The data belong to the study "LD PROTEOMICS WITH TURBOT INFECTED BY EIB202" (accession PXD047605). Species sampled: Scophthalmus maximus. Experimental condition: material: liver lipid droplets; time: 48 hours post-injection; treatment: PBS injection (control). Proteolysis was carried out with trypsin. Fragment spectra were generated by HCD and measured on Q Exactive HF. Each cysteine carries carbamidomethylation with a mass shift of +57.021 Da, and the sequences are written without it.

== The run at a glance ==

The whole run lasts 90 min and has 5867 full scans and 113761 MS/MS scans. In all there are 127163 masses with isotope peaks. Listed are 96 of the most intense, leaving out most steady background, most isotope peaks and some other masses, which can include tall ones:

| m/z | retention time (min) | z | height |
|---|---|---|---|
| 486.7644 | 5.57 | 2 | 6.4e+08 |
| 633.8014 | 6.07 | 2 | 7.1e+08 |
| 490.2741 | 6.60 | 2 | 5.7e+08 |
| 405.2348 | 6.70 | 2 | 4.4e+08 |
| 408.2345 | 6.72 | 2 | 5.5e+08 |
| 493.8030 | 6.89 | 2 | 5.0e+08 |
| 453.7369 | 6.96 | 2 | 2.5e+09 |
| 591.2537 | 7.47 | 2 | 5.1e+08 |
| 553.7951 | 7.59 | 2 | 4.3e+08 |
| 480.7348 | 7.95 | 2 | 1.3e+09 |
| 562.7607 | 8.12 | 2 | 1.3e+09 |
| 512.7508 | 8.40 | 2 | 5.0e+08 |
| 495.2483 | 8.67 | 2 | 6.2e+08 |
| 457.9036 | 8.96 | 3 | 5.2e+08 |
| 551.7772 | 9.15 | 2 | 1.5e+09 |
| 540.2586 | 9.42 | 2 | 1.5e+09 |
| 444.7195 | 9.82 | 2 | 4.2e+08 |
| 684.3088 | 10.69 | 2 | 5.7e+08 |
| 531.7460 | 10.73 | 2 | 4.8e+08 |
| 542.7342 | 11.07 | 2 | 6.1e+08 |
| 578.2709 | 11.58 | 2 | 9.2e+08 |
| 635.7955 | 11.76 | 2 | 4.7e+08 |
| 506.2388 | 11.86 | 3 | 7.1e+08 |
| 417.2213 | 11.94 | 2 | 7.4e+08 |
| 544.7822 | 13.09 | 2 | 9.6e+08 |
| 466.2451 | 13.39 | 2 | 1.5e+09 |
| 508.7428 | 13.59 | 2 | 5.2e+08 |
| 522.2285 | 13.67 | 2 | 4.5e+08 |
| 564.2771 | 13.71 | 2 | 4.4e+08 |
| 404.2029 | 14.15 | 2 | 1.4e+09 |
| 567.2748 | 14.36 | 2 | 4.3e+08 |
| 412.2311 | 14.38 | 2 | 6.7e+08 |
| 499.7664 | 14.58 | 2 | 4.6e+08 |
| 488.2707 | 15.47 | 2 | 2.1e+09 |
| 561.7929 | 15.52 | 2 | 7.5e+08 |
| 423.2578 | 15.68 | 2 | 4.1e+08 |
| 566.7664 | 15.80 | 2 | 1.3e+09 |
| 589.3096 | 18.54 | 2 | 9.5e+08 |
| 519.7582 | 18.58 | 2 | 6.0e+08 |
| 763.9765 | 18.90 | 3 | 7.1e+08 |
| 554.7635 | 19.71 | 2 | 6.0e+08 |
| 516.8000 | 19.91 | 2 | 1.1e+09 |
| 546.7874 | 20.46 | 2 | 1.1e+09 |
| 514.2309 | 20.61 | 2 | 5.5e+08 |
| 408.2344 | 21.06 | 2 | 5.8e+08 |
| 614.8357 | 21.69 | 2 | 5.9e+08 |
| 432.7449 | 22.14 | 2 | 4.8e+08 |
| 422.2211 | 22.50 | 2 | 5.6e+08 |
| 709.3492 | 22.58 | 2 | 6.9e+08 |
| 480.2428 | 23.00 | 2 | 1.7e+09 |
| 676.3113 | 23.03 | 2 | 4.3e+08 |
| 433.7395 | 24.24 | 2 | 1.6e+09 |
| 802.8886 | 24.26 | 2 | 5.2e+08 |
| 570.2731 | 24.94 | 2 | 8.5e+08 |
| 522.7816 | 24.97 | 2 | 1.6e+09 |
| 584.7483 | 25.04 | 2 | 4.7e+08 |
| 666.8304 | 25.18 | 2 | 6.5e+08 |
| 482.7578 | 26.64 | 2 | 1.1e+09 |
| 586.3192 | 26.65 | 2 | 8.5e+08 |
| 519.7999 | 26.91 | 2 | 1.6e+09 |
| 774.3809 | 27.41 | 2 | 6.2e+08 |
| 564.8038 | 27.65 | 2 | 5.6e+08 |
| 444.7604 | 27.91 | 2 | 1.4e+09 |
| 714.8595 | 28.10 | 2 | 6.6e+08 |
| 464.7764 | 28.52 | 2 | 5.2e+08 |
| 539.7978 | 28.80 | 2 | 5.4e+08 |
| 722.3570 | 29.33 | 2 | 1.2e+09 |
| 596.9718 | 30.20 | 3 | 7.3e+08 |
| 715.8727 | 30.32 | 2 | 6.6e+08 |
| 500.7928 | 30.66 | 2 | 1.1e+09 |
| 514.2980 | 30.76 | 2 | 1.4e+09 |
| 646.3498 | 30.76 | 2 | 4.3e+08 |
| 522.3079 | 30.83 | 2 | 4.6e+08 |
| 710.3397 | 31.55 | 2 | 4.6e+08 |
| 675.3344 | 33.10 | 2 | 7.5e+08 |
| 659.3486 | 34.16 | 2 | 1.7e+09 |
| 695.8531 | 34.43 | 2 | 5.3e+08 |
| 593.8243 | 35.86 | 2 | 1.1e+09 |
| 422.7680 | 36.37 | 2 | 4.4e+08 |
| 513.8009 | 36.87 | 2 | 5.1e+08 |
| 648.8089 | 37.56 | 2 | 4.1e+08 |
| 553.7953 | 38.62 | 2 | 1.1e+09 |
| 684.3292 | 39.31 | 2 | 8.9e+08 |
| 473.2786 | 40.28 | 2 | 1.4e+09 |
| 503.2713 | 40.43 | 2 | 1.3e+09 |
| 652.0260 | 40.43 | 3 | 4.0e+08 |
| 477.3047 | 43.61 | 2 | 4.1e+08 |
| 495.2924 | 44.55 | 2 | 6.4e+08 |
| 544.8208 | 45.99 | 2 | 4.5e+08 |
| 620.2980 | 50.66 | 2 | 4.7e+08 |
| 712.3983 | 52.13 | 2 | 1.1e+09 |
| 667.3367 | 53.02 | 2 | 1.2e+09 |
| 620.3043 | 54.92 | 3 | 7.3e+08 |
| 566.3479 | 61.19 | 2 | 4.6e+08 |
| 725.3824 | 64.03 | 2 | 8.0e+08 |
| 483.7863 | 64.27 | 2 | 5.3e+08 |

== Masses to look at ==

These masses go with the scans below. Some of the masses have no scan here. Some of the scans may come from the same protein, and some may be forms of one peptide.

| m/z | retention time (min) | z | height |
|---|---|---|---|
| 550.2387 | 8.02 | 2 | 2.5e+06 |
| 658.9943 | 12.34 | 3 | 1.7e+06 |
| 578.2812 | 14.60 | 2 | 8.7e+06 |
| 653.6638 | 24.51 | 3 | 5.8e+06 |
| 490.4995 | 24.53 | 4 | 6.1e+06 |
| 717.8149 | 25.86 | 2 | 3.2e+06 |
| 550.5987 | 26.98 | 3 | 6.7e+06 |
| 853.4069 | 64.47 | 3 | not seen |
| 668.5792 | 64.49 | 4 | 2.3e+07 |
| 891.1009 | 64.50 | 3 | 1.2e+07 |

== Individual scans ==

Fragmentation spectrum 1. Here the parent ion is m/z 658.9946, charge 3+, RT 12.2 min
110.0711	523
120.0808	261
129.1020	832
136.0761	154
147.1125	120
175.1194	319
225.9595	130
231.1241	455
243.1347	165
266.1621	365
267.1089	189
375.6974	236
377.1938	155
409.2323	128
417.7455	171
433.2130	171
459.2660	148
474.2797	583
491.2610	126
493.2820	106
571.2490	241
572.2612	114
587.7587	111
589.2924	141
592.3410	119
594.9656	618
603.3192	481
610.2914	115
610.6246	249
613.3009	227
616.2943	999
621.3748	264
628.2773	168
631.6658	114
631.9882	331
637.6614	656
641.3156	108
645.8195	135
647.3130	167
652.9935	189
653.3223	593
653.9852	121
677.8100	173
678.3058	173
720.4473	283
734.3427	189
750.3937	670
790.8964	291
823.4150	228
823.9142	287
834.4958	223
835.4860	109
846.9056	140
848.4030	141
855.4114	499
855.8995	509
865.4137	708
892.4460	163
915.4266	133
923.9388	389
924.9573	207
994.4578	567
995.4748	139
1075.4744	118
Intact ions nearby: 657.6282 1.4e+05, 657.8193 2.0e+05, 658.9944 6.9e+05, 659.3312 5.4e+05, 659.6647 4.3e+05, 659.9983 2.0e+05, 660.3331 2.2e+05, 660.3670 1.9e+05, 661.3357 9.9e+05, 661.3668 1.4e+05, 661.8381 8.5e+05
Match: KHELLVNM[Oxidation]EDFEGNKR (0.99)
From: Fibrinogen C-terminal domain-containing protein (LOC118320014, A0A8D3DQC0)
Ions assigned:
m/z 175.12: y1
m/z 474.28: y4
m/z 603.32: y5
m/z 750.39: y6
m/z 375.70: y6^2
m/z 865.41: y7
m/z 433.21: y7^2
m/z 994.46: y8
m/z 571.25: y9^2
m/z 628.28: y10^2
m/z 677.81: y11^2
m/z 734.34: y12^2
m/z 790.90: y13^2
m/z 855.41: y14^2
m/z 923.94: y15^2
m/z 616.29: y15^3
m/z 266.16: b2
m/z 621.37: b5
m/z 720.45: b6
m/z 834.50: b7
m/z 417.75: b7^2
m/z 491.26: b8^2
m/z 613.30: b10^2
m/z 848.40: y7-NH3
m/z 823.42: y14-CH4SO^2
m/z 846.91: y14-NH3^2
m/z 915.43: y15-NH3^2
m/z 377.19: b3-H2O
m/z 409.23: b7-NH3^2
m/z 678.31: b11-NH3^2
m/z 637.66: precursor-CH4SO^3
m/z 652.99: precursor-H2O^3
m/z 653.32: precursor-NH3^3
m/z 243.13: internal EL
m/z 267.11: internal HE
m/z 493.28: internal HELL
m/z 110.07: imm H
m/z 120.08: imm F
m/z 823.91: y14-CH4SO^2 M+1

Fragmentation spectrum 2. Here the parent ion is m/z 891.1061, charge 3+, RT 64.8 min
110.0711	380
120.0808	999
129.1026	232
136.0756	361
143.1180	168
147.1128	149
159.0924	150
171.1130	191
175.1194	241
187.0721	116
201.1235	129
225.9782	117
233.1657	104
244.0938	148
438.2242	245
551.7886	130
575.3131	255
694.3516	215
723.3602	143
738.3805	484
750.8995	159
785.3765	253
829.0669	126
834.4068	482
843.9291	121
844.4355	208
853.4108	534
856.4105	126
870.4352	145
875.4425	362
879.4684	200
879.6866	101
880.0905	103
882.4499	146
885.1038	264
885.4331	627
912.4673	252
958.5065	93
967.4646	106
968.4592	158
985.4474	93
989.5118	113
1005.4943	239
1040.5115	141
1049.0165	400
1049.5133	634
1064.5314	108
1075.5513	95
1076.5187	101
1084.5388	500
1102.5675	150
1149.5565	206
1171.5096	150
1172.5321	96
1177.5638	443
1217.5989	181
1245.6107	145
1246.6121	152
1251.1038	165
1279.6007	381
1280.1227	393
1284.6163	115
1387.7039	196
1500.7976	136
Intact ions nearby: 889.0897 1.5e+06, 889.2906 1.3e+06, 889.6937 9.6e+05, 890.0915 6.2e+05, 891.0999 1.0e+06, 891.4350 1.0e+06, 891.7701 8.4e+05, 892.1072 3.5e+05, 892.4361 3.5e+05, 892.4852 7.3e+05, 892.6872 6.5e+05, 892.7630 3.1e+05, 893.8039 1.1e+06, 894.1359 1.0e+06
Match: IGFGEASGEHWLGLDNLHYLTGER (0.99)
From: Fibrinogen C-terminal domain-containing protein (LOC118320014, A0A8D3DQC0)
Ions assigned:
m/z 175.12: y1
m/z 575.31: y5
m/z 738.38: y6
m/z 875.44: y7
m/z 438.22: y7^2
m/z 1102.57: y9
m/z 551.79: y9^2
m/z 1217.60: y10
m/z 1387.70: y12
m/z 694.35: y12^2
m/z 1500.80: y13
m/z 750.90: y13^2
m/z 843.93: y14^2
m/z 912.47: y15^2
m/z 1005.49: y17^2
m/z 1049.02: y18^2
m/z 1084.54: y19^2
m/z 1177.56: y21^2
m/z 1251.10: y22^2
m/z 834.41: y22^3
m/z 1279.60: y23^2
m/z 853.41: y23^3
m/z 171.11: b2
m/z 985.45: b10
m/z 1171.51: b11
m/z 1284.62: b12
m/z 785.38: b15^2
m/z 967.46: b18^2
m/z 968.46: y16-NH3^2
m/z 1040.51: y18-NH3^2
m/z 143.12: a2
m/z 885.10: precursor-H2O^3
m/z 885.43: precursor-NH3^3
m/z 187.07: internal GE
m/z 110.07: imm H
m/z 120.08: imm F
m/z 136.08: imm Y
m/z 159.09: imm W
m/z 844.44: y14^2 M+1
m/z 1049.51: y18^2 M+1

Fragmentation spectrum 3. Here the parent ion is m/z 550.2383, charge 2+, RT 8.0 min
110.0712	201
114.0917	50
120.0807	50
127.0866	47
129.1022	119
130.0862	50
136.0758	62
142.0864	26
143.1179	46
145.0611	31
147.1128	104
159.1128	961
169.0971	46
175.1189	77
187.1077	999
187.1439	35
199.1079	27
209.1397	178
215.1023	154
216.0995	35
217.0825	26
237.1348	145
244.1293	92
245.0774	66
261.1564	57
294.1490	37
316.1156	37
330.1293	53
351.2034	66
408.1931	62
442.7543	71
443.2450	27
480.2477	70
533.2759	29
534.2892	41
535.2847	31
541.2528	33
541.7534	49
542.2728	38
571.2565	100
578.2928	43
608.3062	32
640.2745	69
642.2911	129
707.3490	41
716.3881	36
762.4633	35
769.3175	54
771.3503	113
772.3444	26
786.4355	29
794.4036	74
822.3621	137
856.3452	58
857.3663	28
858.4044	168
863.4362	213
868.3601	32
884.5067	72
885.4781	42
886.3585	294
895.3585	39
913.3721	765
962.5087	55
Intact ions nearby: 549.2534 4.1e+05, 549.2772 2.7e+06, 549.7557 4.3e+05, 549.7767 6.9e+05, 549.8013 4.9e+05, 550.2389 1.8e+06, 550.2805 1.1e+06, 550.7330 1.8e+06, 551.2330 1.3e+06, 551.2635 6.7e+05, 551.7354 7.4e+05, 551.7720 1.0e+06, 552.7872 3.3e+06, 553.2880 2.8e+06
Match: SVGSECEGFK (0.99)
From: Fibrinogen C-terminal domain-containing protein (LOC118320014, A0A8D3DQC0)
Ions assigned:
m/z 147.11: y1
m/z 351.20: y3
m/z 480.25: y4
m/z 640.27: y5
m/z 769.32: y6
m/z 856.35: y7
m/z 913.37: y8
m/z 187.11: b2
m/z 244.13: b3
m/z 129.10: y1-H2O
m/z 130.09: y1-NH3
m/z 895.36: y8-H2O
m/z 169.10: b2-H2O
m/z 159.11: a2
m/z 145.06: internal GS
m/z 217.08: internal SE
m/z 120.08: imm F

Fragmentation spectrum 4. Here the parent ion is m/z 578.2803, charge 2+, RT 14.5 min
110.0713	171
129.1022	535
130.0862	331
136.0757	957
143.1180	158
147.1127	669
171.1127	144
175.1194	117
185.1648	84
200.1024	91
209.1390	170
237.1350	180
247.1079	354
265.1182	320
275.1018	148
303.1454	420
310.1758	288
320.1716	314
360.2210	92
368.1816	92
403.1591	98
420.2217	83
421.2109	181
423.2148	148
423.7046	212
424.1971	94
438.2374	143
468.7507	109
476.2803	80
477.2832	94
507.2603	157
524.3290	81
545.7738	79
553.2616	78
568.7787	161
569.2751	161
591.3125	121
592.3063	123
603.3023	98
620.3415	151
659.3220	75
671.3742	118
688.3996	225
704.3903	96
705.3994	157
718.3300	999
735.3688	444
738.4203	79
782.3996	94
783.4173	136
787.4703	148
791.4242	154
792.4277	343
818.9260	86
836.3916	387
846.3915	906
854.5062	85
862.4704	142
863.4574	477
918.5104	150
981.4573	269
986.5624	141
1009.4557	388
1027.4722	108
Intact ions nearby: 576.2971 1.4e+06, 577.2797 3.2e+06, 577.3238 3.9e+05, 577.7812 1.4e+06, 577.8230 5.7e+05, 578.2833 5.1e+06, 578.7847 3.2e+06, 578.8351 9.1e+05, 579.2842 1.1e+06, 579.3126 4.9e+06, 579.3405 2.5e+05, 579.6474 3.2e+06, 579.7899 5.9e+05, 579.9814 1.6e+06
Match: YRPWDQYK (0.99)
From: Fibrinogen C-terminal domain-containing protein (LOC118320014, A0A8D3DQC0)
Ions assigned:
m/z 147.11: y1
m/z 310.18: y2
m/z 438.24: y3
m/z 553.26: y4
m/z 836.39: y6
m/z 320.17: b2
m/z 603.30: b4
m/z 718.33: b5
m/z 846.39: b6
m/z 423.70: b6^2
m/z 1009.46: b7
m/z 129.10: y1-H2O
m/z 130.09: y1-NH3
m/z 420.22: y3-H2O
m/z 421.21: y3-NH3
m/z 303.15: b2-NH3
m/z 981.46: a7
m/z 569.28: precursor-H2O^2
m/z 136.08: imm Y

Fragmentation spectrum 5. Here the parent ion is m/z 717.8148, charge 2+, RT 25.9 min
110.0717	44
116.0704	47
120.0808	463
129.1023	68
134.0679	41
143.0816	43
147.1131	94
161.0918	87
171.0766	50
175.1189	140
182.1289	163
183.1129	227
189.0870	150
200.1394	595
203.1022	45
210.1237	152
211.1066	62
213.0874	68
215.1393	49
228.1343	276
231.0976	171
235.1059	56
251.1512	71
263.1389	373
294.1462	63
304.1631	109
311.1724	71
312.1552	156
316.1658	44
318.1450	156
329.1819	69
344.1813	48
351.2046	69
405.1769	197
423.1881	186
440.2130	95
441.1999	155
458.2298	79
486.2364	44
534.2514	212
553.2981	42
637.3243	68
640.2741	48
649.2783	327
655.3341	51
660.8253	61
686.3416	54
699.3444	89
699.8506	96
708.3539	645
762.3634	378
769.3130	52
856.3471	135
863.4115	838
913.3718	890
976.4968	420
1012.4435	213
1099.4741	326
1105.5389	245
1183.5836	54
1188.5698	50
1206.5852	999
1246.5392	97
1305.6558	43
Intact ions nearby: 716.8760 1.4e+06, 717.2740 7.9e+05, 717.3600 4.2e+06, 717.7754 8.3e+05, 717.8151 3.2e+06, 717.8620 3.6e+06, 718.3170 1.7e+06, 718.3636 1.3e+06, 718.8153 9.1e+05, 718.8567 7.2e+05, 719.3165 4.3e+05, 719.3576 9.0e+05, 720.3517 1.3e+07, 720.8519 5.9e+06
Relative to scan 3, the neutral mass is about 335.15 Da heavier. The peaks in common include scan 3's y1, y3, y5, y6, y7 and y8.
Match: STFSVGSECEGFK (0.99)
From: Fibrinogen C-terminal domain-containing protein (LOC118320014, A0A8D3DQC0)
Ions assigned:
m/z 147.11: y1
m/z 351.20: y3
m/z 640.27: y5
m/z 769.31: y6
m/z 856.35: y7
m/z 913.37: y8
m/z 1012.44: y9
m/z 1099.47: y10
m/z 1246.54: y11
m/z 189.09: b2
m/z 423.19: b4
m/z 129.10: y1-H2O
m/z 171.08: b2-H2O
m/z 318.15: b3-H2O
m/z 405.18: b4-H2O
m/z 161.09: a2
m/z 120.08: imm F

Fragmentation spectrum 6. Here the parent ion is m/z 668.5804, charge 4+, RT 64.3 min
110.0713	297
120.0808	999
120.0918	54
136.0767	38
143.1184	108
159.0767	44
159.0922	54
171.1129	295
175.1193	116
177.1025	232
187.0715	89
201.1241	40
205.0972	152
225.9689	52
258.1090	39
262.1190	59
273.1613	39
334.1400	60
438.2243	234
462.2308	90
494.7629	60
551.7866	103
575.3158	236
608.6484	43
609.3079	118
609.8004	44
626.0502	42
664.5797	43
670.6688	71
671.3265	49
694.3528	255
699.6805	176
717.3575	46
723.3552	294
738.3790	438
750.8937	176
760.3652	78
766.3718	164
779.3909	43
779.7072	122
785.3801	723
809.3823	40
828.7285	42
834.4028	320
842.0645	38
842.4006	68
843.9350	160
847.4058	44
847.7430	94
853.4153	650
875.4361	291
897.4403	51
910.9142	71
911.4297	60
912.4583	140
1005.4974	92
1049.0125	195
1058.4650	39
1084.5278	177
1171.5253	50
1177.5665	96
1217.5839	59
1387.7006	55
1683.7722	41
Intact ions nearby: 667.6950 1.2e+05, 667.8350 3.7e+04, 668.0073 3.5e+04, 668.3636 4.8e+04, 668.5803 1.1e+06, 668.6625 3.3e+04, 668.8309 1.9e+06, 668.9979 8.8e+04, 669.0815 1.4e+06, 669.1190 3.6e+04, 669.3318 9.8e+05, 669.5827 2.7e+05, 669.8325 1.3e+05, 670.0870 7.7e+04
The same neutral mass as scan 2, in a different charge state and at about the same time. The peaks in common include that scan's y13^2, y14^2, y15^2, y17^2, y19^2, y21^2, y22^3 and y23^3.
Match: IGFGEASGEHWLGLDNLHYLTGER (0.99)
From: Fibrinogen C-terminal domain-containing protein (LOC118320014, A0A8D3DQC0)
Ions assigned:
m/z 175.12: y1
m/z 462.23: y4
m/z 575.32: y5
m/z 738.38: y6
m/z 875.44: y7
m/z 438.22: y7^2
m/z 494.76: y8^2
m/z 551.79: y9^2
m/z 1217.58: y10
m/z 609.31: y10^2
m/z 1387.70: y12
m/z 694.35: y12^2
m/z 750.89: y13^2
m/z 843.94: y14^2
m/z 912.46: y15^2
m/z 608.65: y15^3
m/z 1005.50: y17^2
m/z 670.67: y17^3
m/z 699.68: y18^3
m/z 1084.53: y19^2
m/z 723.36: y19^3
m/z 766.37: y20^3
m/z 1177.57: y21^2
m/z 834.40: y22^3
m/z 626.05: y22^4
m/z 853.42: y23^3
m/z 171.11: b2
m/z 1171.53: b11
m/z 671.33: b13^2
m/z 785.38: b15^2
m/z 1683.77: b16
m/z 842.40: b16^2
m/z 1049.01: b19^2
m/z 143.12: a2
m/z 159.08: internal AS
m/z 177.10: internal GF-CO
m/z 187.07: internal GE
m/z 205.10: internal GF
m/z 258.11: internal GEA
m/z 262.12: internal GFG
m/z 334.14: internal FGE
m/z 110.07: imm H
m/z 120.08: imm F
m/z 136.08: imm Y
m/z 159.09: imm W

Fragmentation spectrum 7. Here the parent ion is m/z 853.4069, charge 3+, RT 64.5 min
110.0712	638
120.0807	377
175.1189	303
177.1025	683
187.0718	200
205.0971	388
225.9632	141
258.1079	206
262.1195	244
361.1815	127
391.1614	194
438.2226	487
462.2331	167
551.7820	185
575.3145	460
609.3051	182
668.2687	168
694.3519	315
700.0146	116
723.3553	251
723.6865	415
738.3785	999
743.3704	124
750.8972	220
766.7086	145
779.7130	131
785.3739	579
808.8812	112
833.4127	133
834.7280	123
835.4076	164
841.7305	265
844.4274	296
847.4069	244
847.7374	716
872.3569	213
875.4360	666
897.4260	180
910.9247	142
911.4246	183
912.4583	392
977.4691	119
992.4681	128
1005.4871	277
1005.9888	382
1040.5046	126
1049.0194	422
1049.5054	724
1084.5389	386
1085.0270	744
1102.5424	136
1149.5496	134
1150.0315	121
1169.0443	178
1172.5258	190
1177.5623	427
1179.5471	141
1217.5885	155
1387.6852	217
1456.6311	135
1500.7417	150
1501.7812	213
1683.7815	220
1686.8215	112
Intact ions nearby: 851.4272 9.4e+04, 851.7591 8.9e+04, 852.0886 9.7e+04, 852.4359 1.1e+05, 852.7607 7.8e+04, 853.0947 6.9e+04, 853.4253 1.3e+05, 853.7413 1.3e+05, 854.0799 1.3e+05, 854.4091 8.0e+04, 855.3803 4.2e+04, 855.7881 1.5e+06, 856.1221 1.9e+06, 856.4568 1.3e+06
Compared with scan 6, this peptide measures about 113.09 Da lighter. Shared peaks include that scan's y10^2, y12, y12^2, y13^2, y15^2, y17^2, y19^2 and y21^2. Shifted by that mass, divided by the ion's charge: that scan's b19^2 to 992.47 (b18^2 here).
Match: GFGEASGEHWLGLDNLHYLTGER (0.99)
From: Fibrinogen C-terminal domain-containing protein (LOC118320014, A0A8D3DQC0)
Ions assigned:
m/z 175.12: y1
m/z 361.18: y3
m/z 462.23: y4
m/z 575.31: y5
m/z 738.38: y6
m/z 875.44: y7
m/z 438.22: y7^2
m/z 1102.54: y9
m/z 551.78: y9^2
m/z 1217.59: y10
m/z 609.31: y10^2
m/z 1387.69: y12
m/z 694.35: y12^2
m/z 750.90: y13^2
m/z 912.46: y15^2
m/z 1005.49: y17^2
m/z 1049.02: y18^2
m/z 1084.54: y19^2
m/z 1177.56: y21^2
m/z 785.37: y21^3
m/z 205.10: b2
m/z 262.12: b3
m/z 391.16: b4
m/z 872.36: b9
m/z 1456.63: b14
m/z 1683.78: b16
m/z 910.92: b17^2
m/z 992.47: b18^2
m/z 835.41: y14-NH3^2
m/z 1040.50: y18-NH3^2
m/z 1169.04: y21-NH3^2
m/z 177.10: a2
m/z 847.41: precursor-H2O^3
m/z 847.74: precursor-NH3^3
m/z 187.07: internal GE
m/z 258.11: internal GEA
m/z 110.07: imm H
m/z 120.08: imm F
m/z 911.42: b17^2 M+1
m/z 1005.99: y17^2 M+1

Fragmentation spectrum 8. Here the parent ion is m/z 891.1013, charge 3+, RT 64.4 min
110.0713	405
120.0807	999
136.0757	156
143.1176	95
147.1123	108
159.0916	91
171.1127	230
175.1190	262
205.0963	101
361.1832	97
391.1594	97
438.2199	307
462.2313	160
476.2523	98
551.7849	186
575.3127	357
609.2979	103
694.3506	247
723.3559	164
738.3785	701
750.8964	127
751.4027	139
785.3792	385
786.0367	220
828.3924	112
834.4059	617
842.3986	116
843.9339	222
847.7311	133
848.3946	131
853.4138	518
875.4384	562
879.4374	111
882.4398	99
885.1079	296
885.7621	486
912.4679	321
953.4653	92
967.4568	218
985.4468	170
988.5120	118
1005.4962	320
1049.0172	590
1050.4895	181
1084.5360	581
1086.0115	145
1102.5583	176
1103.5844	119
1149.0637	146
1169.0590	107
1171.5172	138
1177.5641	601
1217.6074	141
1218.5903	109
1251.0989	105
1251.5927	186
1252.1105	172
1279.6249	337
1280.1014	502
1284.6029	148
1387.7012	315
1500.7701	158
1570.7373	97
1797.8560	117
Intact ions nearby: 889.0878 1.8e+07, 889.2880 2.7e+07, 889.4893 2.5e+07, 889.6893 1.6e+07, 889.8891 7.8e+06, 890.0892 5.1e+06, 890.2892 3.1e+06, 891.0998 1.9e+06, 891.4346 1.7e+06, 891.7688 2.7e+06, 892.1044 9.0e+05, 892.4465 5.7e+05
The same neutral mass as scan 6, at another charge and at about the same time. The peaks in common include that scan's y13^2, y14^2, y15^2, y17^2, y19^2, y21^2, y22^3 and y23^3.
Match: IGFGEASGEHWLGLDNLHYLTGER (0.99)
From: Fibrinogen C-terminal domain-containing protein (LOC118320014, A0A8D3DQC0)
Ions assigned:
m/z 175.12: y1
m/z 361.18: y3
m/z 462.23: y4
m/z 575.31: y5
m/z 738.38: y6
m/z 875.44: y7
m/z 438.22: y7^2
m/z 988.51: y8
m/z 1102.56: y9
m/z 551.78: y9^2
m/z 1217.61: y10
m/z 609.30: y10^2
m/z 1387.70: y12
m/z 694.35: y12^2
m/z 1500.77: y13
m/z 750.90: y13^2
m/z 843.93: y14^2
m/z 912.47: y15^2
m/z 1005.50: y17^2
m/z 1049.02: y18^2
m/z 1084.54: y19^2
m/z 1149.06: y20^2
m/z 1177.56: y21^2
m/z 1251.10: y22^2
m/z 834.41: y22^3
m/z 1279.62: y23^2
m/z 853.41: y23^3
m/z 171.11: b2
m/z 848.39: b9
m/z 985.45: b10
m/z 1171.52: b11
m/z 1284.60: b12
m/z 785.38: b15^2
m/z 842.40: b16^2
m/z 967.46: b18^2
m/z 1169.06: y21-NH3^2
m/z 143.12: a2
m/z 885.11: precursor-H2O^3
m/z 205.10: internal GF
m/z 391.16: internal GFGE
m/z 110.07: imm H
m/z 120.08: imm F
m/z 136.08: imm Y
m/z 159.09: imm W
m/z 751.40: y13^2 M+1
m/z 1251.59: y22^2 M+1

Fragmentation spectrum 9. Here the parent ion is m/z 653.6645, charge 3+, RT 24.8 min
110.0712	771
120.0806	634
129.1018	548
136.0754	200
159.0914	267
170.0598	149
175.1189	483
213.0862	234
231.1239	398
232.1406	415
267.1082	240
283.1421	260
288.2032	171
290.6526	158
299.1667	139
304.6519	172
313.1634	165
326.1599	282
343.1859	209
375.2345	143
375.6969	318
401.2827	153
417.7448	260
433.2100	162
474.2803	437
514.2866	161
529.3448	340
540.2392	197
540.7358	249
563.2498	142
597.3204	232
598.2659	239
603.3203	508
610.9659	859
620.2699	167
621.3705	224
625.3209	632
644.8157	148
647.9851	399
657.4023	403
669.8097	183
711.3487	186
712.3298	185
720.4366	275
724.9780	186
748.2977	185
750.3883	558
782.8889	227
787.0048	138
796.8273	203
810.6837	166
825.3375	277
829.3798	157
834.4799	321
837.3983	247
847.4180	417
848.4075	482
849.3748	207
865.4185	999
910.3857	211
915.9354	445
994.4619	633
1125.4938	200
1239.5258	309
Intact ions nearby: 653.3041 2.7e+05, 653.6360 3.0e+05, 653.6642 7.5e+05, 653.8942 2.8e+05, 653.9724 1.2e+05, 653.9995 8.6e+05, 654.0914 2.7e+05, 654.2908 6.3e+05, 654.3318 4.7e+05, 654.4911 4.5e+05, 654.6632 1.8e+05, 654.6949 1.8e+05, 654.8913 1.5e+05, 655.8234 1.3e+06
Compared with scan 1, the neutral mass is about 15.99 Da lighter. The peaks in common include scan 1's y1, y4, y5, y6, y6^2, y7, y7^2 and y8. Moved by the same mass, divided by the ion's charge: scan 1's y9^2 to 563.25, y10^2 to 620.27, y11^2 to 669.81, y13^2 to 782.89, y14^2 to 847.42.
Match: KHELLVNMEDFEGNKR (0.99)
From: Fibrinogen C-terminal domain-containing protein (LOC118320014, A0A8D3DQC0)
Ions assigned:
m/z 175.12: y1
m/z 474.28: y4
m/z 603.32: y5
m/z 750.39: y6
m/z 375.70: y6^2
m/z 865.42: y7
m/z 433.21: y7^2
m/z 994.46: y8
m/z 1125.49: y9
m/z 563.25: y9^2
m/z 1239.53: y10
m/z 620.27: y10^2
m/z 669.81: y11^2
m/z 782.89: y13^2
m/z 847.42: y14^2
m/z 915.94: y15^2
m/z 610.97: y15^3
m/z 621.37: b5
m/z 720.44: b6
m/z 834.48: b7
m/z 417.74: b7^2
m/z 647.99: precursor-NH3^3
m/z 267.11: internal HE
m/z 110.07: imm H
m/z 120.08: imm F

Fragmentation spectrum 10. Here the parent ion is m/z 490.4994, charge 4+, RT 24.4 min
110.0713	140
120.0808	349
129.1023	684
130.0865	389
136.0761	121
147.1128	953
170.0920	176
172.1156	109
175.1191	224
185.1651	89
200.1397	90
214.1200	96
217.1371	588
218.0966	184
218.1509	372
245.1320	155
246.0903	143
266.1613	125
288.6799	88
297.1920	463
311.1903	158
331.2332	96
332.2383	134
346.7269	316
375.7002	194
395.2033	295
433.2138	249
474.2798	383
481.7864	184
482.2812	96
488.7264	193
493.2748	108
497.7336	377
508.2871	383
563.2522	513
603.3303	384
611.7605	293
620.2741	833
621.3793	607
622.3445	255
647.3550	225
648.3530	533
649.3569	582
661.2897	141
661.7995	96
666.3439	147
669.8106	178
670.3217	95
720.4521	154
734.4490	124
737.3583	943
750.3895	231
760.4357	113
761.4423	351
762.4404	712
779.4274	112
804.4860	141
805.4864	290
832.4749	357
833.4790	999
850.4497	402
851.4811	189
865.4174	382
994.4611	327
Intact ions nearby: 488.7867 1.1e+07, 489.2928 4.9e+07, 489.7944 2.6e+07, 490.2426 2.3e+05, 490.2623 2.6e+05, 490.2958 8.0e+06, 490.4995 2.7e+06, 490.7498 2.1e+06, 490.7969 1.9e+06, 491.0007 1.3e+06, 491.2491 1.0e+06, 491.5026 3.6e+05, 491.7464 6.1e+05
Same neutral mass as scan 9, in a different charge state and at about the same time. The peaks in common include that scan's y6, y6^2, y7, y7^2, y8, y9^2, y10^2 and y11^2.
Match: KHELLVNMEDFEGNKR (0.99)
From: Fibrinogen C-terminal domain-containing protein (LOC118320014, A0A8D3DQC0)
Ions assigned:
m/z 175.12: y1
m/z 474.28: y4
m/z 603.33: y5
m/z 750.39: y6
m/z 375.70: y6^2
m/z 865.42: y7
m/z 433.21: y7^2
m/z 994.46: y8
m/z 497.73: y8^2
m/z 563.25: y9^2
m/z 620.27: y10^2
m/z 669.81: y11^2
m/z 266.16: b2
m/z 395.20: b3
m/z 508.29: b4
m/z 621.38: b5
m/z 311.19: b5^2
m/z 720.45: b6
m/z 488.73: y8-H2O^2
m/z 611.76: y10-NH3^2
m/z 661.29: y11-NH3^2
m/z 670.32: b11-NH3^2
m/z 493.27: internal HELL
m/z 110.07: imm H
m/z 120.08: imm F

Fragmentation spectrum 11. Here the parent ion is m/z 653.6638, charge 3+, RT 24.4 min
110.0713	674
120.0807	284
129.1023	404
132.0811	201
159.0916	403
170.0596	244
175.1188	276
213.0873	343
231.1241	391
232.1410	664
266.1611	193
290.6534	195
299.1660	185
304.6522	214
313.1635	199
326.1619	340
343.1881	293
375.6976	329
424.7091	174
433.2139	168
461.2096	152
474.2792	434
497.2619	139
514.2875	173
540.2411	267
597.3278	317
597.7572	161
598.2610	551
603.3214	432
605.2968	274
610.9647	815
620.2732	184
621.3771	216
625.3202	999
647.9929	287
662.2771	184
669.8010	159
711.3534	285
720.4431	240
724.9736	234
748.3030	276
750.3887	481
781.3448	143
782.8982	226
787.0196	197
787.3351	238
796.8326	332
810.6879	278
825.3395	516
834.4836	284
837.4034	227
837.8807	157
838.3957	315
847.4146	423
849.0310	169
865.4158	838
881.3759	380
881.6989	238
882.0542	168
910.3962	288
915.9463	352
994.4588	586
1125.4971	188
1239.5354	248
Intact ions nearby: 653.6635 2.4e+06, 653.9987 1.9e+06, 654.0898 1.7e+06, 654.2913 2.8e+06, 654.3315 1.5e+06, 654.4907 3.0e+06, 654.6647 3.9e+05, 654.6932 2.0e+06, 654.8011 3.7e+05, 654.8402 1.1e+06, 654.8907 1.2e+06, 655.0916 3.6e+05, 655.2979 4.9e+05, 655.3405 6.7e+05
The same neutral mass as scan 10, in a different charge state and at about the same time. The peaks in common include scan 10's y5, y6, y6^2, y7, y7^2, y8, y10^2 and y11^2.
Match: KHELLVNMEDFEGNKR (0.99)
From: Fibrinogen C-terminal domain-containing protein (LOC118320014, A0A8D3DQC0)
Ions assigned:
m/z 175.12: y1
m/z 474.28: y4
m/z 603.32: y5
m/z 750.39: y6
m/z 375.70: y6^2
m/z 865.42: y7
m/z 433.21: y7^2
m/z 994.46: y8
m/z 1125.50: y9
m/z 1239.54: y10
m/z 620.27: y10^2
m/z 669.80: y11^2
m/z 782.90: y13^2
m/z 847.41: y14^2
m/z 915.95: y15^2
m/z 610.96: y15^3
m/z 266.16: b2
m/z 621.38: b5
m/z 720.44: b6
m/z 834.48: b7
m/z 605.30: b10^2
m/z 647.99: precursor-NH3^3
m/z 110.07: imm H
m/z 120.08: imm F

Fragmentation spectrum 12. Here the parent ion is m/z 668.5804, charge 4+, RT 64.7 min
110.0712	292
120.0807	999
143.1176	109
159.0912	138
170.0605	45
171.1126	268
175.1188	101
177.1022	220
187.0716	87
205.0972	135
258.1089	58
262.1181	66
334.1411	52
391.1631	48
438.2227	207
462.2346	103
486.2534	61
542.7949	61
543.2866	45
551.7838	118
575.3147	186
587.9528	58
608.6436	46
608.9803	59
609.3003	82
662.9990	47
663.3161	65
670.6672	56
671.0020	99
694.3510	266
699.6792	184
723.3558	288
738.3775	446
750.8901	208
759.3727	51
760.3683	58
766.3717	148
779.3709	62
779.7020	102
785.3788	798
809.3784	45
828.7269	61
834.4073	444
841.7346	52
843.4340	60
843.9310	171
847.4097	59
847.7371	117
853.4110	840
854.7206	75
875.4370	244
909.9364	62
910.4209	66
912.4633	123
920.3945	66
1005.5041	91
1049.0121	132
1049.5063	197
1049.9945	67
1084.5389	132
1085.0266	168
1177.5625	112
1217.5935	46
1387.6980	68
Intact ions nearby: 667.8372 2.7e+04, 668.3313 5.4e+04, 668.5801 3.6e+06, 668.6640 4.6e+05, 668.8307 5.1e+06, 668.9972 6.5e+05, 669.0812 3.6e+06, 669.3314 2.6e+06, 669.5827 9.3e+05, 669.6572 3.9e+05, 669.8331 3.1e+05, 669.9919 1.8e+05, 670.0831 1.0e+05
The same precursor as scan 6 and at about the same time. The peaks in common include scan 6's y17^2, y17^3, y19^2, y19^3, y20^3, y21^2, y22^3 and y23^3.
Match: IGFGEASGEHWLGLDNLHYLTGER (0.99)
From: Fibrinogen C-terminal domain-containing protein (LOC118320014, A0A8D3DQC0)
Ions assigned:
m/z 175.12: y1
m/z 462.23: y4
m/z 575.31: y5
m/z 738.38: y6
m/z 875.44: y7
m/z 438.22: y7^2
m/z 551.78: y9^2
m/z 1217.59: y10
m/z 609.30: y10^2
m/z 1387.70: y12
m/z 694.35: y12^2
m/z 750.89: y13^2
m/z 843.93: y14^2
m/z 912.46: y15^2
m/z 608.64: y15^3
m/z 1005.50: y17^2
m/z 670.67: y17^3
m/z 1084.54: y19^2
m/z 723.36: y19^3
m/z 766.37: y20^3
m/z 1177.56: y21^2
m/z 834.41: y22^3
m/z 853.41: y23^3
m/z 171.11: b2
m/z 785.38: b15^2
m/z 1049.01: b19^2
m/z 486.25: y8-NH3^2
m/z 143.12: a2
m/z 177.10: internal GF-CO
m/z 187.07: internal GE
m/z 205.10: internal GF
m/z 258.11: internal GEA
m/z 262.12: internal GFG
m/z 334.14: internal FGE
m/z 391.16: internal GFGE
m/z 110.07: imm H
m/z 120.08: imm F
m/z 159.09: imm W
m/z 608.98: y15^3 M+1
m/z 671.00: y17^3 M+1
m/z 1049.51: b19^2 M+1

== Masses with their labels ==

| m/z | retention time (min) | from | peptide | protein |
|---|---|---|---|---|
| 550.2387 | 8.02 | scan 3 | SVGSECEGFK | Fibrinogen C-terminal domain-containing protein (A0A8D3DQC0) |
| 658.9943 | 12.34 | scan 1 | KHELLVNM[Oxidation]EDFEGNKR | Fibrinogen C-terminal domain-containing protein (A0A8D3DQC0) |
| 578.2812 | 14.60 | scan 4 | YRPWDQYK | Fibrinogen C-terminal domain-containing protein (A0A8D3DQC0) |
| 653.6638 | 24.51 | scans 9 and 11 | KHELLVNMEDFEGNKR | Fibrinogen C-terminal domain-containing protein (A0A8D3DQC0) |
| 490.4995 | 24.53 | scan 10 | KHELLVNMEDFEGNKR | Fibrinogen C-terminal domain-containing protein (A0A8D3DQC0) |
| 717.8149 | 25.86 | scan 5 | STFSVGSECEGFK | Fibrinogen C-terminal domain-containing protein (A0A8D3DQC0) |
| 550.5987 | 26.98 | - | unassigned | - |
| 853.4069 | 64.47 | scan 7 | GFGEASGEHWLGLDNLHYLTGER | Fibrinogen C-terminal domain-containing protein (A0A8D3DQC0) |
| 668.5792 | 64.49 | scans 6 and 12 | IGFGEASGEHWLGLDNLHYLTGER | Fibrinogen C-terminal domain-containing protein (A0A8D3DQC0) |
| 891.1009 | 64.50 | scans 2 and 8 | IGFGEASGEHWLGLDNLHYLTGER | Fibrinogen C-terminal domain-containing protein (A0A8D3DQC0) |

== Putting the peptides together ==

- Scans 1, 2, 3, 4, 5, 6, 7, 8, 9, 10, 11 and 12: 6 peptides of Fibrinogen C-terminal domain-containing protein (LOC118320014, A0A8D3DQC0). These scans cover residues 77-124 and 129-141 of its 464 residues.